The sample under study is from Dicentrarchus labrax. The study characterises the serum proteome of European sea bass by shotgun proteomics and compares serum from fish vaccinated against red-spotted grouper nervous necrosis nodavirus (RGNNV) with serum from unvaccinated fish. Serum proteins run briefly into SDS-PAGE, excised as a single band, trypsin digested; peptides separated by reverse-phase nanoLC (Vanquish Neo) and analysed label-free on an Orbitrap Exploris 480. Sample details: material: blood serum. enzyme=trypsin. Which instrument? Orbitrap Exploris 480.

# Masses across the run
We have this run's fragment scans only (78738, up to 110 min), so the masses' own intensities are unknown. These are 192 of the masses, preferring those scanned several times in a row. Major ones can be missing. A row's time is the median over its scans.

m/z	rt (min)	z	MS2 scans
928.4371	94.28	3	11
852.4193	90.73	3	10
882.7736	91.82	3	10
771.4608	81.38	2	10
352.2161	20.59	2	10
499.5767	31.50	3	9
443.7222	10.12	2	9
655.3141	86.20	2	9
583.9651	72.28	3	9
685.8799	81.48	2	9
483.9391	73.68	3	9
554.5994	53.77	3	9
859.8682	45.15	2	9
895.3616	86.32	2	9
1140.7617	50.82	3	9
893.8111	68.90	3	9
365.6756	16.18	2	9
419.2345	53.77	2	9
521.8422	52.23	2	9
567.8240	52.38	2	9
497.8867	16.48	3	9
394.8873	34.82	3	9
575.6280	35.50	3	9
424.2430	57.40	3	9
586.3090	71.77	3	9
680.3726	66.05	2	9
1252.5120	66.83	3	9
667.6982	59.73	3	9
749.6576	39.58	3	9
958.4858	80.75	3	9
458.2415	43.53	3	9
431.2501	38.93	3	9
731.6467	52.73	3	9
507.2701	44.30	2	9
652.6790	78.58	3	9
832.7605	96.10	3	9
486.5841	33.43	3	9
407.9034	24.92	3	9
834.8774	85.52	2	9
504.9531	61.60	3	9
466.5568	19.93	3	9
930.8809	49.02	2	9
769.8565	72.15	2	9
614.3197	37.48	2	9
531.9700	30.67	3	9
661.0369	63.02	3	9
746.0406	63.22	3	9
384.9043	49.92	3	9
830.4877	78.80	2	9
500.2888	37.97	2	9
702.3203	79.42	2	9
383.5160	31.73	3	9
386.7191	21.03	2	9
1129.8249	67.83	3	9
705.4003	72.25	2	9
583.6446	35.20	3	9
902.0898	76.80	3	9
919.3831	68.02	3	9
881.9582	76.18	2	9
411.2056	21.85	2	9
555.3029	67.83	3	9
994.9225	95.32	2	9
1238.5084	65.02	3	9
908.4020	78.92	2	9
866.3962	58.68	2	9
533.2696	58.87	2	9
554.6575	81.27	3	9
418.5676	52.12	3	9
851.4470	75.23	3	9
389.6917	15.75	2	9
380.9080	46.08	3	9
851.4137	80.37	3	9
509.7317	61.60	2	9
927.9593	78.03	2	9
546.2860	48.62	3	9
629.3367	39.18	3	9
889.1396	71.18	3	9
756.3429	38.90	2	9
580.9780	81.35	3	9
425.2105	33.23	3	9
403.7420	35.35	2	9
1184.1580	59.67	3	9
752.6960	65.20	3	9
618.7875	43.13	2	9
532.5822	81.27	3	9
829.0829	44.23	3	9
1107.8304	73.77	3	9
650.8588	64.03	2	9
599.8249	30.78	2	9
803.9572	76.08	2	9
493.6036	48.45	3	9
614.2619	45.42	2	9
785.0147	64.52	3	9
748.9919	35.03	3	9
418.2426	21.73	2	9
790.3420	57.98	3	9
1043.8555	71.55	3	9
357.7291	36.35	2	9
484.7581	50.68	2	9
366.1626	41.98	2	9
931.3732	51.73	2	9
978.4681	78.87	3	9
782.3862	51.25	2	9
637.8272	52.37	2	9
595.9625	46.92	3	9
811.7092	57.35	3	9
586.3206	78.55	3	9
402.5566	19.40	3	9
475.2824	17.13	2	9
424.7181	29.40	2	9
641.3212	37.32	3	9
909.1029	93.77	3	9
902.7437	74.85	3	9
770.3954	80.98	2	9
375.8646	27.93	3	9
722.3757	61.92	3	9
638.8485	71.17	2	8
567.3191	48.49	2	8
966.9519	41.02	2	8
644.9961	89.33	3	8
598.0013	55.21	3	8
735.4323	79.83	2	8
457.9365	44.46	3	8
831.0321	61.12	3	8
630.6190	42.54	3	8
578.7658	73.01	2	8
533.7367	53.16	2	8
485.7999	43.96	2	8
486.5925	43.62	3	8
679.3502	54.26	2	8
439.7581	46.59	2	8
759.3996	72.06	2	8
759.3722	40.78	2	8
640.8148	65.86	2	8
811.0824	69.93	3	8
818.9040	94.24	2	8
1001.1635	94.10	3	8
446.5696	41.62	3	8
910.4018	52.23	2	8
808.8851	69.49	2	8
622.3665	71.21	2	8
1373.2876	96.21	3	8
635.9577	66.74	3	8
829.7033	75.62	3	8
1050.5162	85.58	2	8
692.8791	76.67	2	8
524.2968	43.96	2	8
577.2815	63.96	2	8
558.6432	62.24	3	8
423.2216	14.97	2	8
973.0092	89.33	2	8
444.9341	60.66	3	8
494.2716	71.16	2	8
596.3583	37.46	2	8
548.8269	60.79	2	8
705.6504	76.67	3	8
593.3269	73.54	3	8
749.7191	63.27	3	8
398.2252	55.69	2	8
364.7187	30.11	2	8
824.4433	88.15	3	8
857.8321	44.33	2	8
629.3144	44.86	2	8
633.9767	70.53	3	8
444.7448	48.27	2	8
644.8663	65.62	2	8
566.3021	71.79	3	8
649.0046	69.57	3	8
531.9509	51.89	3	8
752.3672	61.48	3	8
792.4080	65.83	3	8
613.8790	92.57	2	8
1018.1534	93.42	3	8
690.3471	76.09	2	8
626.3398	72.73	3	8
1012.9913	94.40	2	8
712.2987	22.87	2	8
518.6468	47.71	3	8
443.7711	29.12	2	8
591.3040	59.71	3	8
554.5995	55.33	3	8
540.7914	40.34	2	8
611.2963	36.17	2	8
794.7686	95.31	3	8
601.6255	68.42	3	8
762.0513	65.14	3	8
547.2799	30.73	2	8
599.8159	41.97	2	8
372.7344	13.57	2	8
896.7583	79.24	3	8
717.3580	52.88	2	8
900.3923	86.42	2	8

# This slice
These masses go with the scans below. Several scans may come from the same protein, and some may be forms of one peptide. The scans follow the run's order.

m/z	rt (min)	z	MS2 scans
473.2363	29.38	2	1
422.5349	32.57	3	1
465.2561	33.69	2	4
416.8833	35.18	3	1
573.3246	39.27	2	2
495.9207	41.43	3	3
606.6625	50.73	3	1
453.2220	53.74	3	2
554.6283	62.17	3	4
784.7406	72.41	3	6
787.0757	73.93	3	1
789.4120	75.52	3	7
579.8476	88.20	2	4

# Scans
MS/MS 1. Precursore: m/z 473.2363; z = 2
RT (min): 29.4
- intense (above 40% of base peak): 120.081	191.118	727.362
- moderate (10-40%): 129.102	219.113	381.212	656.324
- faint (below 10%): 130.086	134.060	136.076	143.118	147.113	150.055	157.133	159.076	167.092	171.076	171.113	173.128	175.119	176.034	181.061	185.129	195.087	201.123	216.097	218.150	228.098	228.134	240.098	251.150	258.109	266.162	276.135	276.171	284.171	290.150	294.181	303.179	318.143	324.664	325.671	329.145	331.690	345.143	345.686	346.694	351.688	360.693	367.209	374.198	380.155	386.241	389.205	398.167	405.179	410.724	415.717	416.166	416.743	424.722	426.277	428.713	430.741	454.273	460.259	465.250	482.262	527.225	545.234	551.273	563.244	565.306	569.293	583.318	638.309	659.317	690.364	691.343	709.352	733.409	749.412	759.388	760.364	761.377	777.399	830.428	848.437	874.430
Fragment annotation: 191.118 a2 | 120.081 Imm-F | 727.362 y7 | 219.113 b2 | 656.324 y6 | 129.102 y1-H2O | 381.212 y3 | 569.293 y5 | 147.113 y1 | 294.181 y2 | 709.352 y7-H2O | 130.086 y1-NH3 | 482.262 y4 | 874.430 y8 | 290.150 b3 | 159.076 internal AS | 638.309 y6-H2O | 428.713 y8-H2O++ | 276.171 y2-H2O
Proposed peptide: AFASSTSFK
Reliability: 99%

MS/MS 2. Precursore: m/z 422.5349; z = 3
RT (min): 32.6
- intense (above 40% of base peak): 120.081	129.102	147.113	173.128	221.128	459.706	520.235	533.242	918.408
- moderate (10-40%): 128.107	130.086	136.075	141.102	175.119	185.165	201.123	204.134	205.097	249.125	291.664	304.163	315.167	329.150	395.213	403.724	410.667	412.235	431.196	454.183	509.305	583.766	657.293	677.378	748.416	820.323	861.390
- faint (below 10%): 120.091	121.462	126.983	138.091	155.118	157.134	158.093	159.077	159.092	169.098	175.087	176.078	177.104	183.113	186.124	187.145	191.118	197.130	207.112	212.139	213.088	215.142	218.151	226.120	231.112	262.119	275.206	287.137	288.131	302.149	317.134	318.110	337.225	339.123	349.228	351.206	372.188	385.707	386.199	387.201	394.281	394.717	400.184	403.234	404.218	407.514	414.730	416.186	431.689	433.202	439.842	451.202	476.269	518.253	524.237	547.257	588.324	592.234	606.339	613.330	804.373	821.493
Fragment annotation: 120.081 Imm-F | 221.128 internal TF-CO | 459.706 y8++ | 173.128 a2 | 533.242 y9++ | 918.408 y8 | 520.235 y4 | 175.119 y1 | 657.293 y5 | 329.150 y5++ | 201.123 b2 | 304.163 y2 | 583.766 y10++ | 861.390 y7 | 205.097 internal FG | 431.196 y7++ | 249.125 internal TF | 524.237 y9-H2O++ | 262.119 internal FGG | 158.093 y1-NH3 | 231.112 internal TF-H2O | 177.104 internal FG-CO | 183.113 b2-H2O | 387.201 b4-H2O | 804.373 y6 | 433.202 y3 | 287.137 y2-NH3
Proposed peptide: VTFGGFHSEER
Reliability: 99%

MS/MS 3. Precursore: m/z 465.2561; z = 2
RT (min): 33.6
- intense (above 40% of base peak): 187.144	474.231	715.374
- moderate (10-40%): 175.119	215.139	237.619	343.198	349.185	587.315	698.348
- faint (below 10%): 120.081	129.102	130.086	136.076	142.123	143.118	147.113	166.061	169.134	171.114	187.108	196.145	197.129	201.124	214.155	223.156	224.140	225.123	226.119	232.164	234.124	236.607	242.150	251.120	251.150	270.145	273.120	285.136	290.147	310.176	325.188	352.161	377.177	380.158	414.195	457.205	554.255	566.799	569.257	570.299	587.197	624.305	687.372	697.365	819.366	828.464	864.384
Fragment annotation: 187.144 a2 | 715.374 y6 | 474.231 y4 | 587.315 y5 | 175.119 y1 | 215.139 b2 | 698.348 y6-NH3 | 343.198 b3 | 237.619 y4++ | 349.185 y6-H2O++ | 697.365 y6-H2O | 214.155 internal IQ-CO | 242.150 internal IQ | 457.205 y4-NH3 | 197.129 b2-H2O | 377.177 y3 | 828.464 y7 | 325.188 b3-H2O | 290.147 y2 | 273.120 y2-NH3
Proposed peptide: TIQLPSDR
Reliability: 99%

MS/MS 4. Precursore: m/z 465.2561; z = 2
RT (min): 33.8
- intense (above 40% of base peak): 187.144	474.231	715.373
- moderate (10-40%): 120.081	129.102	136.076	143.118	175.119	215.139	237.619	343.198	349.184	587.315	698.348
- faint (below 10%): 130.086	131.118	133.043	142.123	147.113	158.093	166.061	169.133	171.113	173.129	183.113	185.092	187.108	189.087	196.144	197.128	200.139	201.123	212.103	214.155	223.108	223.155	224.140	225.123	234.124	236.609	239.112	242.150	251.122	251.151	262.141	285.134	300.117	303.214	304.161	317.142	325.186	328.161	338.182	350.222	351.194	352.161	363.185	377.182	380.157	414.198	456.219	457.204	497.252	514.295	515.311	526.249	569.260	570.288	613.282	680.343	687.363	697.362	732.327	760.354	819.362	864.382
The same precursor as scan 3 and at about the same time. Recurring here: that scan's b2, b3, y1, y3, y4, y4++, y5 and y6.
Fragment annotation: 187.144 a2 | 715.373 y6 | 474.231 y4 | 587.315 y5 | 215.139 b2 | 175.119 y1 | 343.198 b3 | 698.348 y6-NH3 | 237.619 y4++ | 349.184 y6-H2O++ | 697.362 y6-H2O | 242.150 internal IQ | 214.155 internal IQ-CO | 457.204 y4-NH3 | 197.128 b2-H2O | 377.182 y3 | 456.219 y4-H2O | 325.186 b3-H2O | 185.092 internal PS | 570.288 y5-NH3 | 158.093 y1-NH3 | 300.117 internal PSD
Proposed peptide: TIQLPSDR
Reliability: 99%

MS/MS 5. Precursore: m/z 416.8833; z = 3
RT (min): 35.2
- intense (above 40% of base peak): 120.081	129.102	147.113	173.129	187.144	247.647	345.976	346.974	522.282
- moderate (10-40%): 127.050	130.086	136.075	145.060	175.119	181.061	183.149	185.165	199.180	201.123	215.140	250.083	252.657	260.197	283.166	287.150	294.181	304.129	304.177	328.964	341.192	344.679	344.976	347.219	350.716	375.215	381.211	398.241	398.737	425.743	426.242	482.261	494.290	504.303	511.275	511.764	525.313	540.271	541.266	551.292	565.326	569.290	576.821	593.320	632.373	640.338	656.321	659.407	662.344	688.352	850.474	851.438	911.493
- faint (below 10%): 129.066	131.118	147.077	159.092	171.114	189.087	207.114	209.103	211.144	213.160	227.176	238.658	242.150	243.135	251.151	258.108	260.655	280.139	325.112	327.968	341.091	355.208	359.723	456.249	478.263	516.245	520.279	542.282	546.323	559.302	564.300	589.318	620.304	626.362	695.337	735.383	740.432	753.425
Compared with scan 1, this peptide measures about 303.17 Da heavier. The peaks in common include that scan's y1, y2, y3, y4, y5 and y6. Shifted by that mass: that scan's b2 to 522.282 (b4 here), b3 to 593.320 (b5 here).
Fragment annotation: 120.081 Imm-F | 129.102 y1-H2O | 147.113 y1 | 522.282 b4 | 593.320 b5 | 130.086 y1-NH3 | 482.261 y4 | 656.321 y6 | 569.290 y5 | 494.290 a4 | 551.292 y10++ | 381.211 y3 | 565.326 a5 | 375.215 b3 | 294.181 y2 | 662.344 b6-H2O | 347.219 a3 | 304.177 b2 | 287.150 b2-NH3 | 542.282 y10-H2O++
Proposed peptide: FRAFASSTSFK
Reliability: 99%

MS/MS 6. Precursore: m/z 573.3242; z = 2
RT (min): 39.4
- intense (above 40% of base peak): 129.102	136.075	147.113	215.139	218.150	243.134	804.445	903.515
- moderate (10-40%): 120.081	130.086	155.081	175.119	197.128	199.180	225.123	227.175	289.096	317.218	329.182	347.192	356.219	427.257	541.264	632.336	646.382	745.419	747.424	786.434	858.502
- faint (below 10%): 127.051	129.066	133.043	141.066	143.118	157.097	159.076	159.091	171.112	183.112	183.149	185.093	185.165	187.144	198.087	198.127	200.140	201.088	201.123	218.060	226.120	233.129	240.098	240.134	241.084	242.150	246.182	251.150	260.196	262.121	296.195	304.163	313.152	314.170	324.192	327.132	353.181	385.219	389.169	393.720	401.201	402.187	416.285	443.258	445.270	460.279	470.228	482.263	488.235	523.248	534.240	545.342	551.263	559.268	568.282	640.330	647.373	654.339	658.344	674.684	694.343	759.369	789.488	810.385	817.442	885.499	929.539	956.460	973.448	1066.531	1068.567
Fragment annotation: 215.139 a2 | 804.445 y8 | 129.102 y1-H2O | 243.134 b2 | 903.515 y9 | 147.113 y1 | 130.086 y1-NH3 | 646.382 y6 | 225.123 b2-H2O | 747.424 y7 | 317.218 y3 | 786.434 y8-H2O | 443.258 y9-H2O++ | 416.285 y4 | 246.182 y2 | 393.720 y8-H2O++ | 324.192 b3-H2O | 389.169 internal GTTE | 885.499 y9-H2O | 482.263 b5-H2O | 401.201 internal TEVA
Proposed peptide: ELVGTTEVAVK
Reliability: 99%
Likely also present: C[Carbamidomethyl]GAIITENIR, 2+, precursor 573.80. Ions: 175.119 y1 | 218.060 b2 | 289.096 b3 | 632.336 y5 | 745.419 y6 | 858.502 y7 | 929.539 y8

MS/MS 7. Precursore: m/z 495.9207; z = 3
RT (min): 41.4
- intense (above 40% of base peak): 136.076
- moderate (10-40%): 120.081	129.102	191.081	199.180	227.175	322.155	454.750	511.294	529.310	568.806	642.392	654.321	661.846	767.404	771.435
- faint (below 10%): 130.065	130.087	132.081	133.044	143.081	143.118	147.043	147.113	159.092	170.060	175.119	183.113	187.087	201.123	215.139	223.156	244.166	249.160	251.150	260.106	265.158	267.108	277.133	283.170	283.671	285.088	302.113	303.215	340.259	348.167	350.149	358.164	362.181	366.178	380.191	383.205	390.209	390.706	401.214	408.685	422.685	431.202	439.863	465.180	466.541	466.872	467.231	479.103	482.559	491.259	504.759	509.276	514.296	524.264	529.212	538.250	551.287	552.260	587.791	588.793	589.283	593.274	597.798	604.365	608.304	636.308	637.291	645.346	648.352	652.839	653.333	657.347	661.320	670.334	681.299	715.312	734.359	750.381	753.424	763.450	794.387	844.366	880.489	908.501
Fragment annotation: 136.076 Imm-Y | 529.310 y4 | 661.846 y10++ | 771.435 y6 | 454.750 y7++ | 642.392 y5 | 568.806 y9++ | 129.102 y1-H2O | 322.155 a2 | 511.294 y8++ | 366.178 internal DLH | 159.092 Imm-W | 653.333 y10-NH3++ | 265.158 y4++ | 908.501 y7 | 380.191 internal LHE | 303.215 y2 | 350.149 b2 | 267.108 internal HE | 302.113 internal WD | 251.150 internal LH | 147.113 y1 | 552.260 internal WDLH | 422.685 b6++ | 358.164 b5++ | 130.087 y1-NH3 | 465.180 b3 | 844.366 b6 | 753.424 y6-H2O | 652.839 y10-H2O++ | 362.181 internal LHE-H2O | 715.312 b5 | 223.156 internal LH-CO | 383.205 internal PER | 670.334 b10++ | 661.320 b10-H2O++
Proposed peptide: YWDLHEIPERK
Reliability: 99%

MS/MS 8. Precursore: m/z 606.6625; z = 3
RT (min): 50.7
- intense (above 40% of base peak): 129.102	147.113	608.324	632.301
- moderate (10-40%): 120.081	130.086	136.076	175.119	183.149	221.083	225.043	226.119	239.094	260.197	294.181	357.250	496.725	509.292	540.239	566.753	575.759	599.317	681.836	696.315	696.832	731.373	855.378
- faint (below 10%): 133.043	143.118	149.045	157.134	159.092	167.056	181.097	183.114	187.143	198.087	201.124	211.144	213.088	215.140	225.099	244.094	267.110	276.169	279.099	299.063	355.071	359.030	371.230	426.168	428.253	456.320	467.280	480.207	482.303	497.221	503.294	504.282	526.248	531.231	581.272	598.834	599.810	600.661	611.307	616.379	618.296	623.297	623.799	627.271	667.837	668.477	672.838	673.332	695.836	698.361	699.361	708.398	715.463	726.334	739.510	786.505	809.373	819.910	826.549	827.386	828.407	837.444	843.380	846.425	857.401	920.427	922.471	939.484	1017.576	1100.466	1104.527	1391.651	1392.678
Fragment annotation: 129.102 y1-H2O | 147.113 y1 | 632.301 b10++ | 120.081 Imm-F | 130.086 y1-NH3 | 575.759 b9++ | 681.836 b11++ | 136.076 Imm-Y | 357.250 y3 | 855.378 b6 | 566.753 b9-H2O++ | 540.239 b8++ | 183.149 internal PI-CO | 496.725 b7++ | 731.373 b12++ | 260.197 y2 | 726.334 b5 | 211.144 internal PI | 600.661 prec-H2O+++ | 623.799 b10-H2O++ isotope | 826.549 y8 | 672.838 b11-H2O++ | 627.271 b4 | 133.043 Imm-C(cam) | 456.320 y4 | 739.510 y7 | 623.297 b10-H2O++ | 225.099 internal HS | 673.332 b11-NH3++ | 371.230 internal SALV | 480.207 b3 | 267.110 internal EH | 482.303 y9++ | 668.477 y6 | 827.386 a6 | 531.231 b8-H2O++
Proposed peptide: RYC[Carbamidomethyl]FVEHSALVVPIK
Reliability: 99%

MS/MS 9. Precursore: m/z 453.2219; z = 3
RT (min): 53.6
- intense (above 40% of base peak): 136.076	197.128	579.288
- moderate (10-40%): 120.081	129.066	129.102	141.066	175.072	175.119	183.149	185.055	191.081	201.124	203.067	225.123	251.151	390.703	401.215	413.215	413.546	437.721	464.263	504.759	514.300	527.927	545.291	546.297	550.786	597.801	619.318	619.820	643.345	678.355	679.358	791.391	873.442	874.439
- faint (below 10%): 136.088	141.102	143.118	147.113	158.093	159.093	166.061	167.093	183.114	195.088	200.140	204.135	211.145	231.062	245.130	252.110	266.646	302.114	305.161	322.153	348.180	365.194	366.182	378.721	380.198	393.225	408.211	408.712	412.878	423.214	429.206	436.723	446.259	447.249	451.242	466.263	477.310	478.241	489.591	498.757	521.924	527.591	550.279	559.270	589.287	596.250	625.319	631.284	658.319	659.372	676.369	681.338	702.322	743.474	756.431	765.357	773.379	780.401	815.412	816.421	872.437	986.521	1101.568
Relative to scan 7, the neutral mass is about 128.10 Da lighter. Moved by the same mass: that scan's y2 to 175.119 (y1 here), y4 to 401.215 (y3 here), y5 to 514.300 (y4 here), y6 to 643.345 (y5 here), y7 to 780.401 (y6 here).
Fragment annotation: 136.076 Imm-Y | 175.119 y1 | 390.703 y6++ | 401.215 y3 | 643.345 y5 | 504.759 y8++ | 597.801 y9++ | 514.300 y4 | 780.401 y6 | 589.287 y9-NH3++ | 158.093 y1-NH3 | 159.093 Imm-W | 447.249 y7++ | 322.153 a2
Proposed peptide: YWDLHEIPER
Reliability: 99%

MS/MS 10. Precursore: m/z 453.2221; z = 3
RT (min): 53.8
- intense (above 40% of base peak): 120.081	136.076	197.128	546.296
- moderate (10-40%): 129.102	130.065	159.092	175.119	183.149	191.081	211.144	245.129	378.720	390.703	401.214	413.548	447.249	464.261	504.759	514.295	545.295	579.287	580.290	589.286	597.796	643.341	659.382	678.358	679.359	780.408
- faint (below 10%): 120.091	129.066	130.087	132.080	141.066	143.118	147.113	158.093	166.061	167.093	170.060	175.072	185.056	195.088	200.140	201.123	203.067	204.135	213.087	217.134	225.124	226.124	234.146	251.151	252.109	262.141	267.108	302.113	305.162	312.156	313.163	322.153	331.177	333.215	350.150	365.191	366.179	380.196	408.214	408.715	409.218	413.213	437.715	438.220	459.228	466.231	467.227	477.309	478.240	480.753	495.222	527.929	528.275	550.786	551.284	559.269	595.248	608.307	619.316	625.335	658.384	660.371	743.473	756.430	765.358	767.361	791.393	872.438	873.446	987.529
The same precursor as scan 9 and at about the same time. Recurring here: that scan's y1, y3, y4, y5, y6++, y7++, y8++ and y9++.
Fragment annotation: 136.076 Imm-Y | 390.703 y6++ | 401.214 y3 | 643.341 y5 | 175.119 y1 | 597.796 y9++ | 514.295 y4 | 504.759 y8++ | 589.286 y9-NH3++ | 159.092 Imm-W | 447.249 y7++ | 366.179 internal DLH | 495.222 internal DLHE | 322.153 a2 | 158.093 y1-NH3 | 625.335 y5-H2O | 350.150 b2
Proposed peptide: YWDLHEIPER
Reliability: 99%

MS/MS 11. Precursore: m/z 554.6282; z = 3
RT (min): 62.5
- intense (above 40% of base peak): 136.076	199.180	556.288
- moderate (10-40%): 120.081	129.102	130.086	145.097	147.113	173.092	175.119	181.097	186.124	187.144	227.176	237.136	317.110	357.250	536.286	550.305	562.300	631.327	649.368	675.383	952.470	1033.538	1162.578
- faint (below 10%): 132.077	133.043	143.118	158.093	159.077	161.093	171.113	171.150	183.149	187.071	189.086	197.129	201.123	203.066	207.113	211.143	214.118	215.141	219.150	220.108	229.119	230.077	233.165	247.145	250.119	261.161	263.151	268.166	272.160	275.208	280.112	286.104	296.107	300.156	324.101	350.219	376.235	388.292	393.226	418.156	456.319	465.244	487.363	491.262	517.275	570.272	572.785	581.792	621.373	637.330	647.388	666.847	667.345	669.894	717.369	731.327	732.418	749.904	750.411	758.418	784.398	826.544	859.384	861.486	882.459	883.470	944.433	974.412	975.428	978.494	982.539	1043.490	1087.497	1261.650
Relative to scan 8, the neutral mass is about 156.10 Da lighter. The peaks in common include scan 8's y1, y3, y4 and y8. Shifted by that mass: scan 8's b3 to 324.101 (b2 here).
Fragment annotation: 136.076 Imm-Y | 357.250 y3 | 120.081 Imm-F | 129.102 y1-H2O | 147.113 y1 | 130.086 y1-NH3 | 750.411 y13++ isotope | 272.160 internal SAL | 324.101 b2 | 826.544 y8 | 669.894 y12++ | 133.043 Imm-C(cam) | 749.904 y13++ | 456.319 y4 | 296.107 a2
Proposed peptide: YC[Carbamidomethyl]FVEHSALVVPIK
Reliability: 90%
Likely also present: ILTAVEGDC[Carbamidomethyl]DVVLKK, 3+, precursor 553.97. Ions: 227.176 b2 | 275.208 y2 | 388.292 y3 | 487.363 y4 | 861.486 y7 | 1033.538 y9 | 1162.578 y10 | 1261.650 y11

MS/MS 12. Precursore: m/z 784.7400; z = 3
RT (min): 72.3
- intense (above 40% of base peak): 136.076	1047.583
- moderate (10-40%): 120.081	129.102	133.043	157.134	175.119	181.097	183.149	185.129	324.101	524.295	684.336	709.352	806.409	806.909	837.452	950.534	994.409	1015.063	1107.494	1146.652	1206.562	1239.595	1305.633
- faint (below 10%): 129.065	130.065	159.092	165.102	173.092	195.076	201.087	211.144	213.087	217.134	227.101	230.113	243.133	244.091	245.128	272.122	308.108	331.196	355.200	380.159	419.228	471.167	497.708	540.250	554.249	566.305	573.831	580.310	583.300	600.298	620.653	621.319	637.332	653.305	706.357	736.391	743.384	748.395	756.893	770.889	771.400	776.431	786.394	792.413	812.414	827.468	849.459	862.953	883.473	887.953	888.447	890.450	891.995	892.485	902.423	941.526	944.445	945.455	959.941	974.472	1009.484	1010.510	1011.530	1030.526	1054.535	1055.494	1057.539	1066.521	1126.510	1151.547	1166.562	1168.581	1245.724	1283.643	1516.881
Relative to scan 11, this peptide measures about 690.34 Da heavier. Shared peaks include that scan's b2. Shifted by that mass, divided by the ion's charge: scan 11's y1 to 837.452 (y6 here), y3 to 1047.583 (y8 here), y4 to 1146.652 (y9 here), y8 to 1516.881 (y13 here), y12++ to 1015.063 (y17++ here).
Fragment annotation: 1047.583 y8 | 136.076 Imm-Y | 120.081 Imm-F | 524.295 y8++ | 1107.494 b9 | 157.134 internal AL-CO | 837.452 y6 | 1206.562 b10 | 324.101 b2 | 185.129 internal AL | 709.352 y5 | 1146.652 y9 | 183.149 internal PI-CO | 994.409 b8 | 175.119 y1 | 133.043 Imm-C(cam) | 1305.633 b11 | 1015.063 y17++ | 950.534 y7 | 1245.724 y10 | 580.310 y4 | 471.167 b3 | 554.249 b9++ | 497.708 b8++ | 891.995 y15++ | 827.468 y14++ | 941.526 y16++ | 883.473 y15-NH3++ | 308.108 internal C[Carbamidomethyl]F | 1516.881 y13 | 211.144 internal PI | 573.831 y9++ | 419.228 y6++ | 243.133 internal EL
Proposed peptide: YC[Carbamidomethyl]FVEHSALVVPIKELYER
Reliability: 99%

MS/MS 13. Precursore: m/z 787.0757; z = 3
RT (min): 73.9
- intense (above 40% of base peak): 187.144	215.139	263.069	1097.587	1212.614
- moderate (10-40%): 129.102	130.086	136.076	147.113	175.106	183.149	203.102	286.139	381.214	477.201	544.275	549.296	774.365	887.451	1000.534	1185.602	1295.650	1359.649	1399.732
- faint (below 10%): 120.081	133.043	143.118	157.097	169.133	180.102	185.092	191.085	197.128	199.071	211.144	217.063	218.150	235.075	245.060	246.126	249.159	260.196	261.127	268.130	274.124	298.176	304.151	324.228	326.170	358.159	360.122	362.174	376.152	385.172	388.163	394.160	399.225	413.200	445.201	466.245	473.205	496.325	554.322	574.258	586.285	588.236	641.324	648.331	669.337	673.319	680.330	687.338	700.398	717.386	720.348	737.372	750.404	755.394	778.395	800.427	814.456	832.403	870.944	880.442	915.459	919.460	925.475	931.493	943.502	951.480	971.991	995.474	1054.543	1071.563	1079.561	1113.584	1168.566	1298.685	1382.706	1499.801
Fragment annotation: 1185.602 y10 | 286.139 b3-H2O | 130.086 y1-NH3 | 1399.732 y12 | 147.113 y1 | 129.102 y1-H2O | 203.102 b2 | 175.106 a2 | 185.092 b2-H2O | 1298.685 y11 | 943.502 y8 | 814.456 y7 | 399.225 b4-H2O | 1071.563 y9 | 260.196 y2 | 120.081 Imm-F | 496.325 y4 | 915.459 y16++ | 971.991 y17++ | 1382.706 y12-NH3 | 1168.566 y10-NH3 | 304.151 b3
Proposed peptide: TTTLLEDSVTLNQENGFHVLK
Reliability: 99%
Likely also present: TLM[Oxidation]DPIITEYYAK, 2+, precursor 787.39. Ions: 215.139 b2 | 218.150 y2 | 362.174 b3 | 381.214 y3 | 477.201 b4 | 544.275 y4 | 574.258 b5 | 673.319 y5 | 687.338 b6 | 774.365 y6 | 800.427 b7 | 887.451 y7 | 1000.534 y8 | 1097.587 y9 | 1212.614 y10 | 1359.649 y11

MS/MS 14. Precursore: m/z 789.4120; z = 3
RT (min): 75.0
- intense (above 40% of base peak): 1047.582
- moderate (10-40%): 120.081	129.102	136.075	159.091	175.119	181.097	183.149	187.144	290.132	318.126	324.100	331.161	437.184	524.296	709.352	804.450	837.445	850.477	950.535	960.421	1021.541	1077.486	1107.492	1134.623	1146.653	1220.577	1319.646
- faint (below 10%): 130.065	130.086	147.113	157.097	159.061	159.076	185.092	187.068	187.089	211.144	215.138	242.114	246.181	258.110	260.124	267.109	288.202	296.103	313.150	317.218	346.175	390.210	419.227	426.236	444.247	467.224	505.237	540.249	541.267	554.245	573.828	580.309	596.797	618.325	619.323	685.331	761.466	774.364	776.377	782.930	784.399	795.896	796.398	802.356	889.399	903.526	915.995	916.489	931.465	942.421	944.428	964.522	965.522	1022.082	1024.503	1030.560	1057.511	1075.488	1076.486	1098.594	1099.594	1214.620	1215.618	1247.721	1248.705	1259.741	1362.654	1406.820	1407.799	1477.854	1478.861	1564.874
Fragment annotation: no assignments
Proposed peptide: unassigned

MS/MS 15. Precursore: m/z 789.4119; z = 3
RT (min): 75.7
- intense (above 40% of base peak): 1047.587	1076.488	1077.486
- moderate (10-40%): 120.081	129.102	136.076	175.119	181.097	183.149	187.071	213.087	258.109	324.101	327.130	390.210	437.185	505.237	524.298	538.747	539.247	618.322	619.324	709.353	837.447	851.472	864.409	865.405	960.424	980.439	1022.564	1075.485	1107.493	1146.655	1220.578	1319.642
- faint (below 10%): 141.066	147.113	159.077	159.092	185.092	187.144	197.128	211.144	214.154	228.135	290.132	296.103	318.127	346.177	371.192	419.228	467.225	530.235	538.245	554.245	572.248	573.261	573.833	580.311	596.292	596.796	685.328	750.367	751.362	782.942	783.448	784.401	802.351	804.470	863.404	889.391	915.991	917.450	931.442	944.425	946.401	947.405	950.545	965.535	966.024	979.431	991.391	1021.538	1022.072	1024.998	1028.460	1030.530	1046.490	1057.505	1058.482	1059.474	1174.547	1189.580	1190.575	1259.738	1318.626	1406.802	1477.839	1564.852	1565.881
Fragment annotation: no assignments
Proposed peptide: no confident match

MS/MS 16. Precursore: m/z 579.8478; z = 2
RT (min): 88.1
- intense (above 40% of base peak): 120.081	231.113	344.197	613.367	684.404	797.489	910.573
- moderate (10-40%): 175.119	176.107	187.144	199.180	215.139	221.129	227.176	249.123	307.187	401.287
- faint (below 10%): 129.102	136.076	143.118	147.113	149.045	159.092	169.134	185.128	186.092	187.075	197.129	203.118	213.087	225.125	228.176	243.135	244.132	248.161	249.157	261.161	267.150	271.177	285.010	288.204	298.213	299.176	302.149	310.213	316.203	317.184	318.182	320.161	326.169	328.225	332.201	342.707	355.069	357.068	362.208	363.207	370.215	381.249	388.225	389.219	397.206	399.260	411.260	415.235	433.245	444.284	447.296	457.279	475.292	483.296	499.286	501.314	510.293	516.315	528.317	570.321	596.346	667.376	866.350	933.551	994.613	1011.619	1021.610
Fragment annotation: 684.404 y6 | 613.367 y5 | 797.489 y7 | 910.573 y8 | 120.081 Imm-F | 231.113 b2-H2O | 344.197 b3-H2O | 221.129 a2 | 249.123 b2 | 401.287 y3 | 187.144 internal TL-CO | 175.119 y1 | 199.180 internal LL-CO | 227.176 internal LL | 215.139 internal TL | 307.187 y5++ | 1011.619 y9 | 362.208 b3 | 596.346 y5-NH3 | 328.225 internal TLL | 516.315 y4 | 326.169 internal PDL | 298.213 internal LLA | 213.087 internal PD | 447.296 a4 | 667.376 y6-NH3 | 342.707 y6++ | 399.260 internal TLLA | 475.292 b4 | 528.317 b5-H2O | 185.128 internal LA | 499.286 y4-NH3 | 271.177 y2-NH3 | 397.206 internal LAPD | 197.129 internal TL-H2O | 310.213 internal TLL-H2O | 457.279 b4-H2O | 288.204 y2
Proposed peptide: FTLLAPDLLR
Reliability: 99%

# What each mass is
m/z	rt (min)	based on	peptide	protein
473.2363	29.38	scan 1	AFASSTSFK	Complement component c3b, tandem duplicate 1 (A0A8C4GSL5)
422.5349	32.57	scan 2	VTFGGFHSEER	Complement component c3b, tandem duplicate 1 (A0A8C4GSL5)
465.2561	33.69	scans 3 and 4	TIQLPSDR	Complement component c3b, tandem duplicate 1 (A0A8C4GSL5)
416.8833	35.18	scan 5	FRAFASSTSFK	Complement component c3b, tandem duplicate 1 (A0A8C4GSL5)
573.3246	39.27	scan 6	ELVGTTEVAVK	Ig-like domain-containing protein (A0A8C4IS96)
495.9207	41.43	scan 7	YWDLHEIPERK	Complement component c3b, tandem duplicate 1 (A0A8C4GSL5)
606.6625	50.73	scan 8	RYC[Carbamidomethyl]FVEHSALVVPIK	Ig-like domain-containing protein (A0A8C4IS96)
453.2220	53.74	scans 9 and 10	YWDLHEIPER	Complement component c3b, tandem duplicate 1 (A0A8C4GSL5)
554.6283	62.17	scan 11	YC[Carbamidomethyl]FVEHSALVVPIK	Ig-like domain-containing protein (A0A8C4IS96)
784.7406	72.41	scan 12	YC[Carbamidomethyl]FVEHSALVVPIKELYER	Ig-like domain-containing protein (A0A8C4IS96)
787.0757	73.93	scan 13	TTTLLEDSVTLNQENGFHVLK	Complement component c3b, tandem duplicate 1 (A0A8C4GSL5)
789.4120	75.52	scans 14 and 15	not assigned	-
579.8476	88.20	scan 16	FTLLAPDLLR	Complement component c3b, tandem duplicate 1 (A0A8C4GSL5)

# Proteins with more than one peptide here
- Scans 1, 2, 3, 4, 5, 7, 9, 10, 13 and 16: 8 peptides of Complement component c3b, tandem duplicate 1 (LOC127354096, A0A8C4GSL5). These scans cover residues 40-50, 58-67, 97-125, 140-150 and 178-188 of its 1784 residues.
- Scans 6, 8, 11 and 12: 4 peptides of Ig-like domain-containing protein (A0A8C4IS96). These scans cover residues 397-407 and 430-449 of its 497 residues.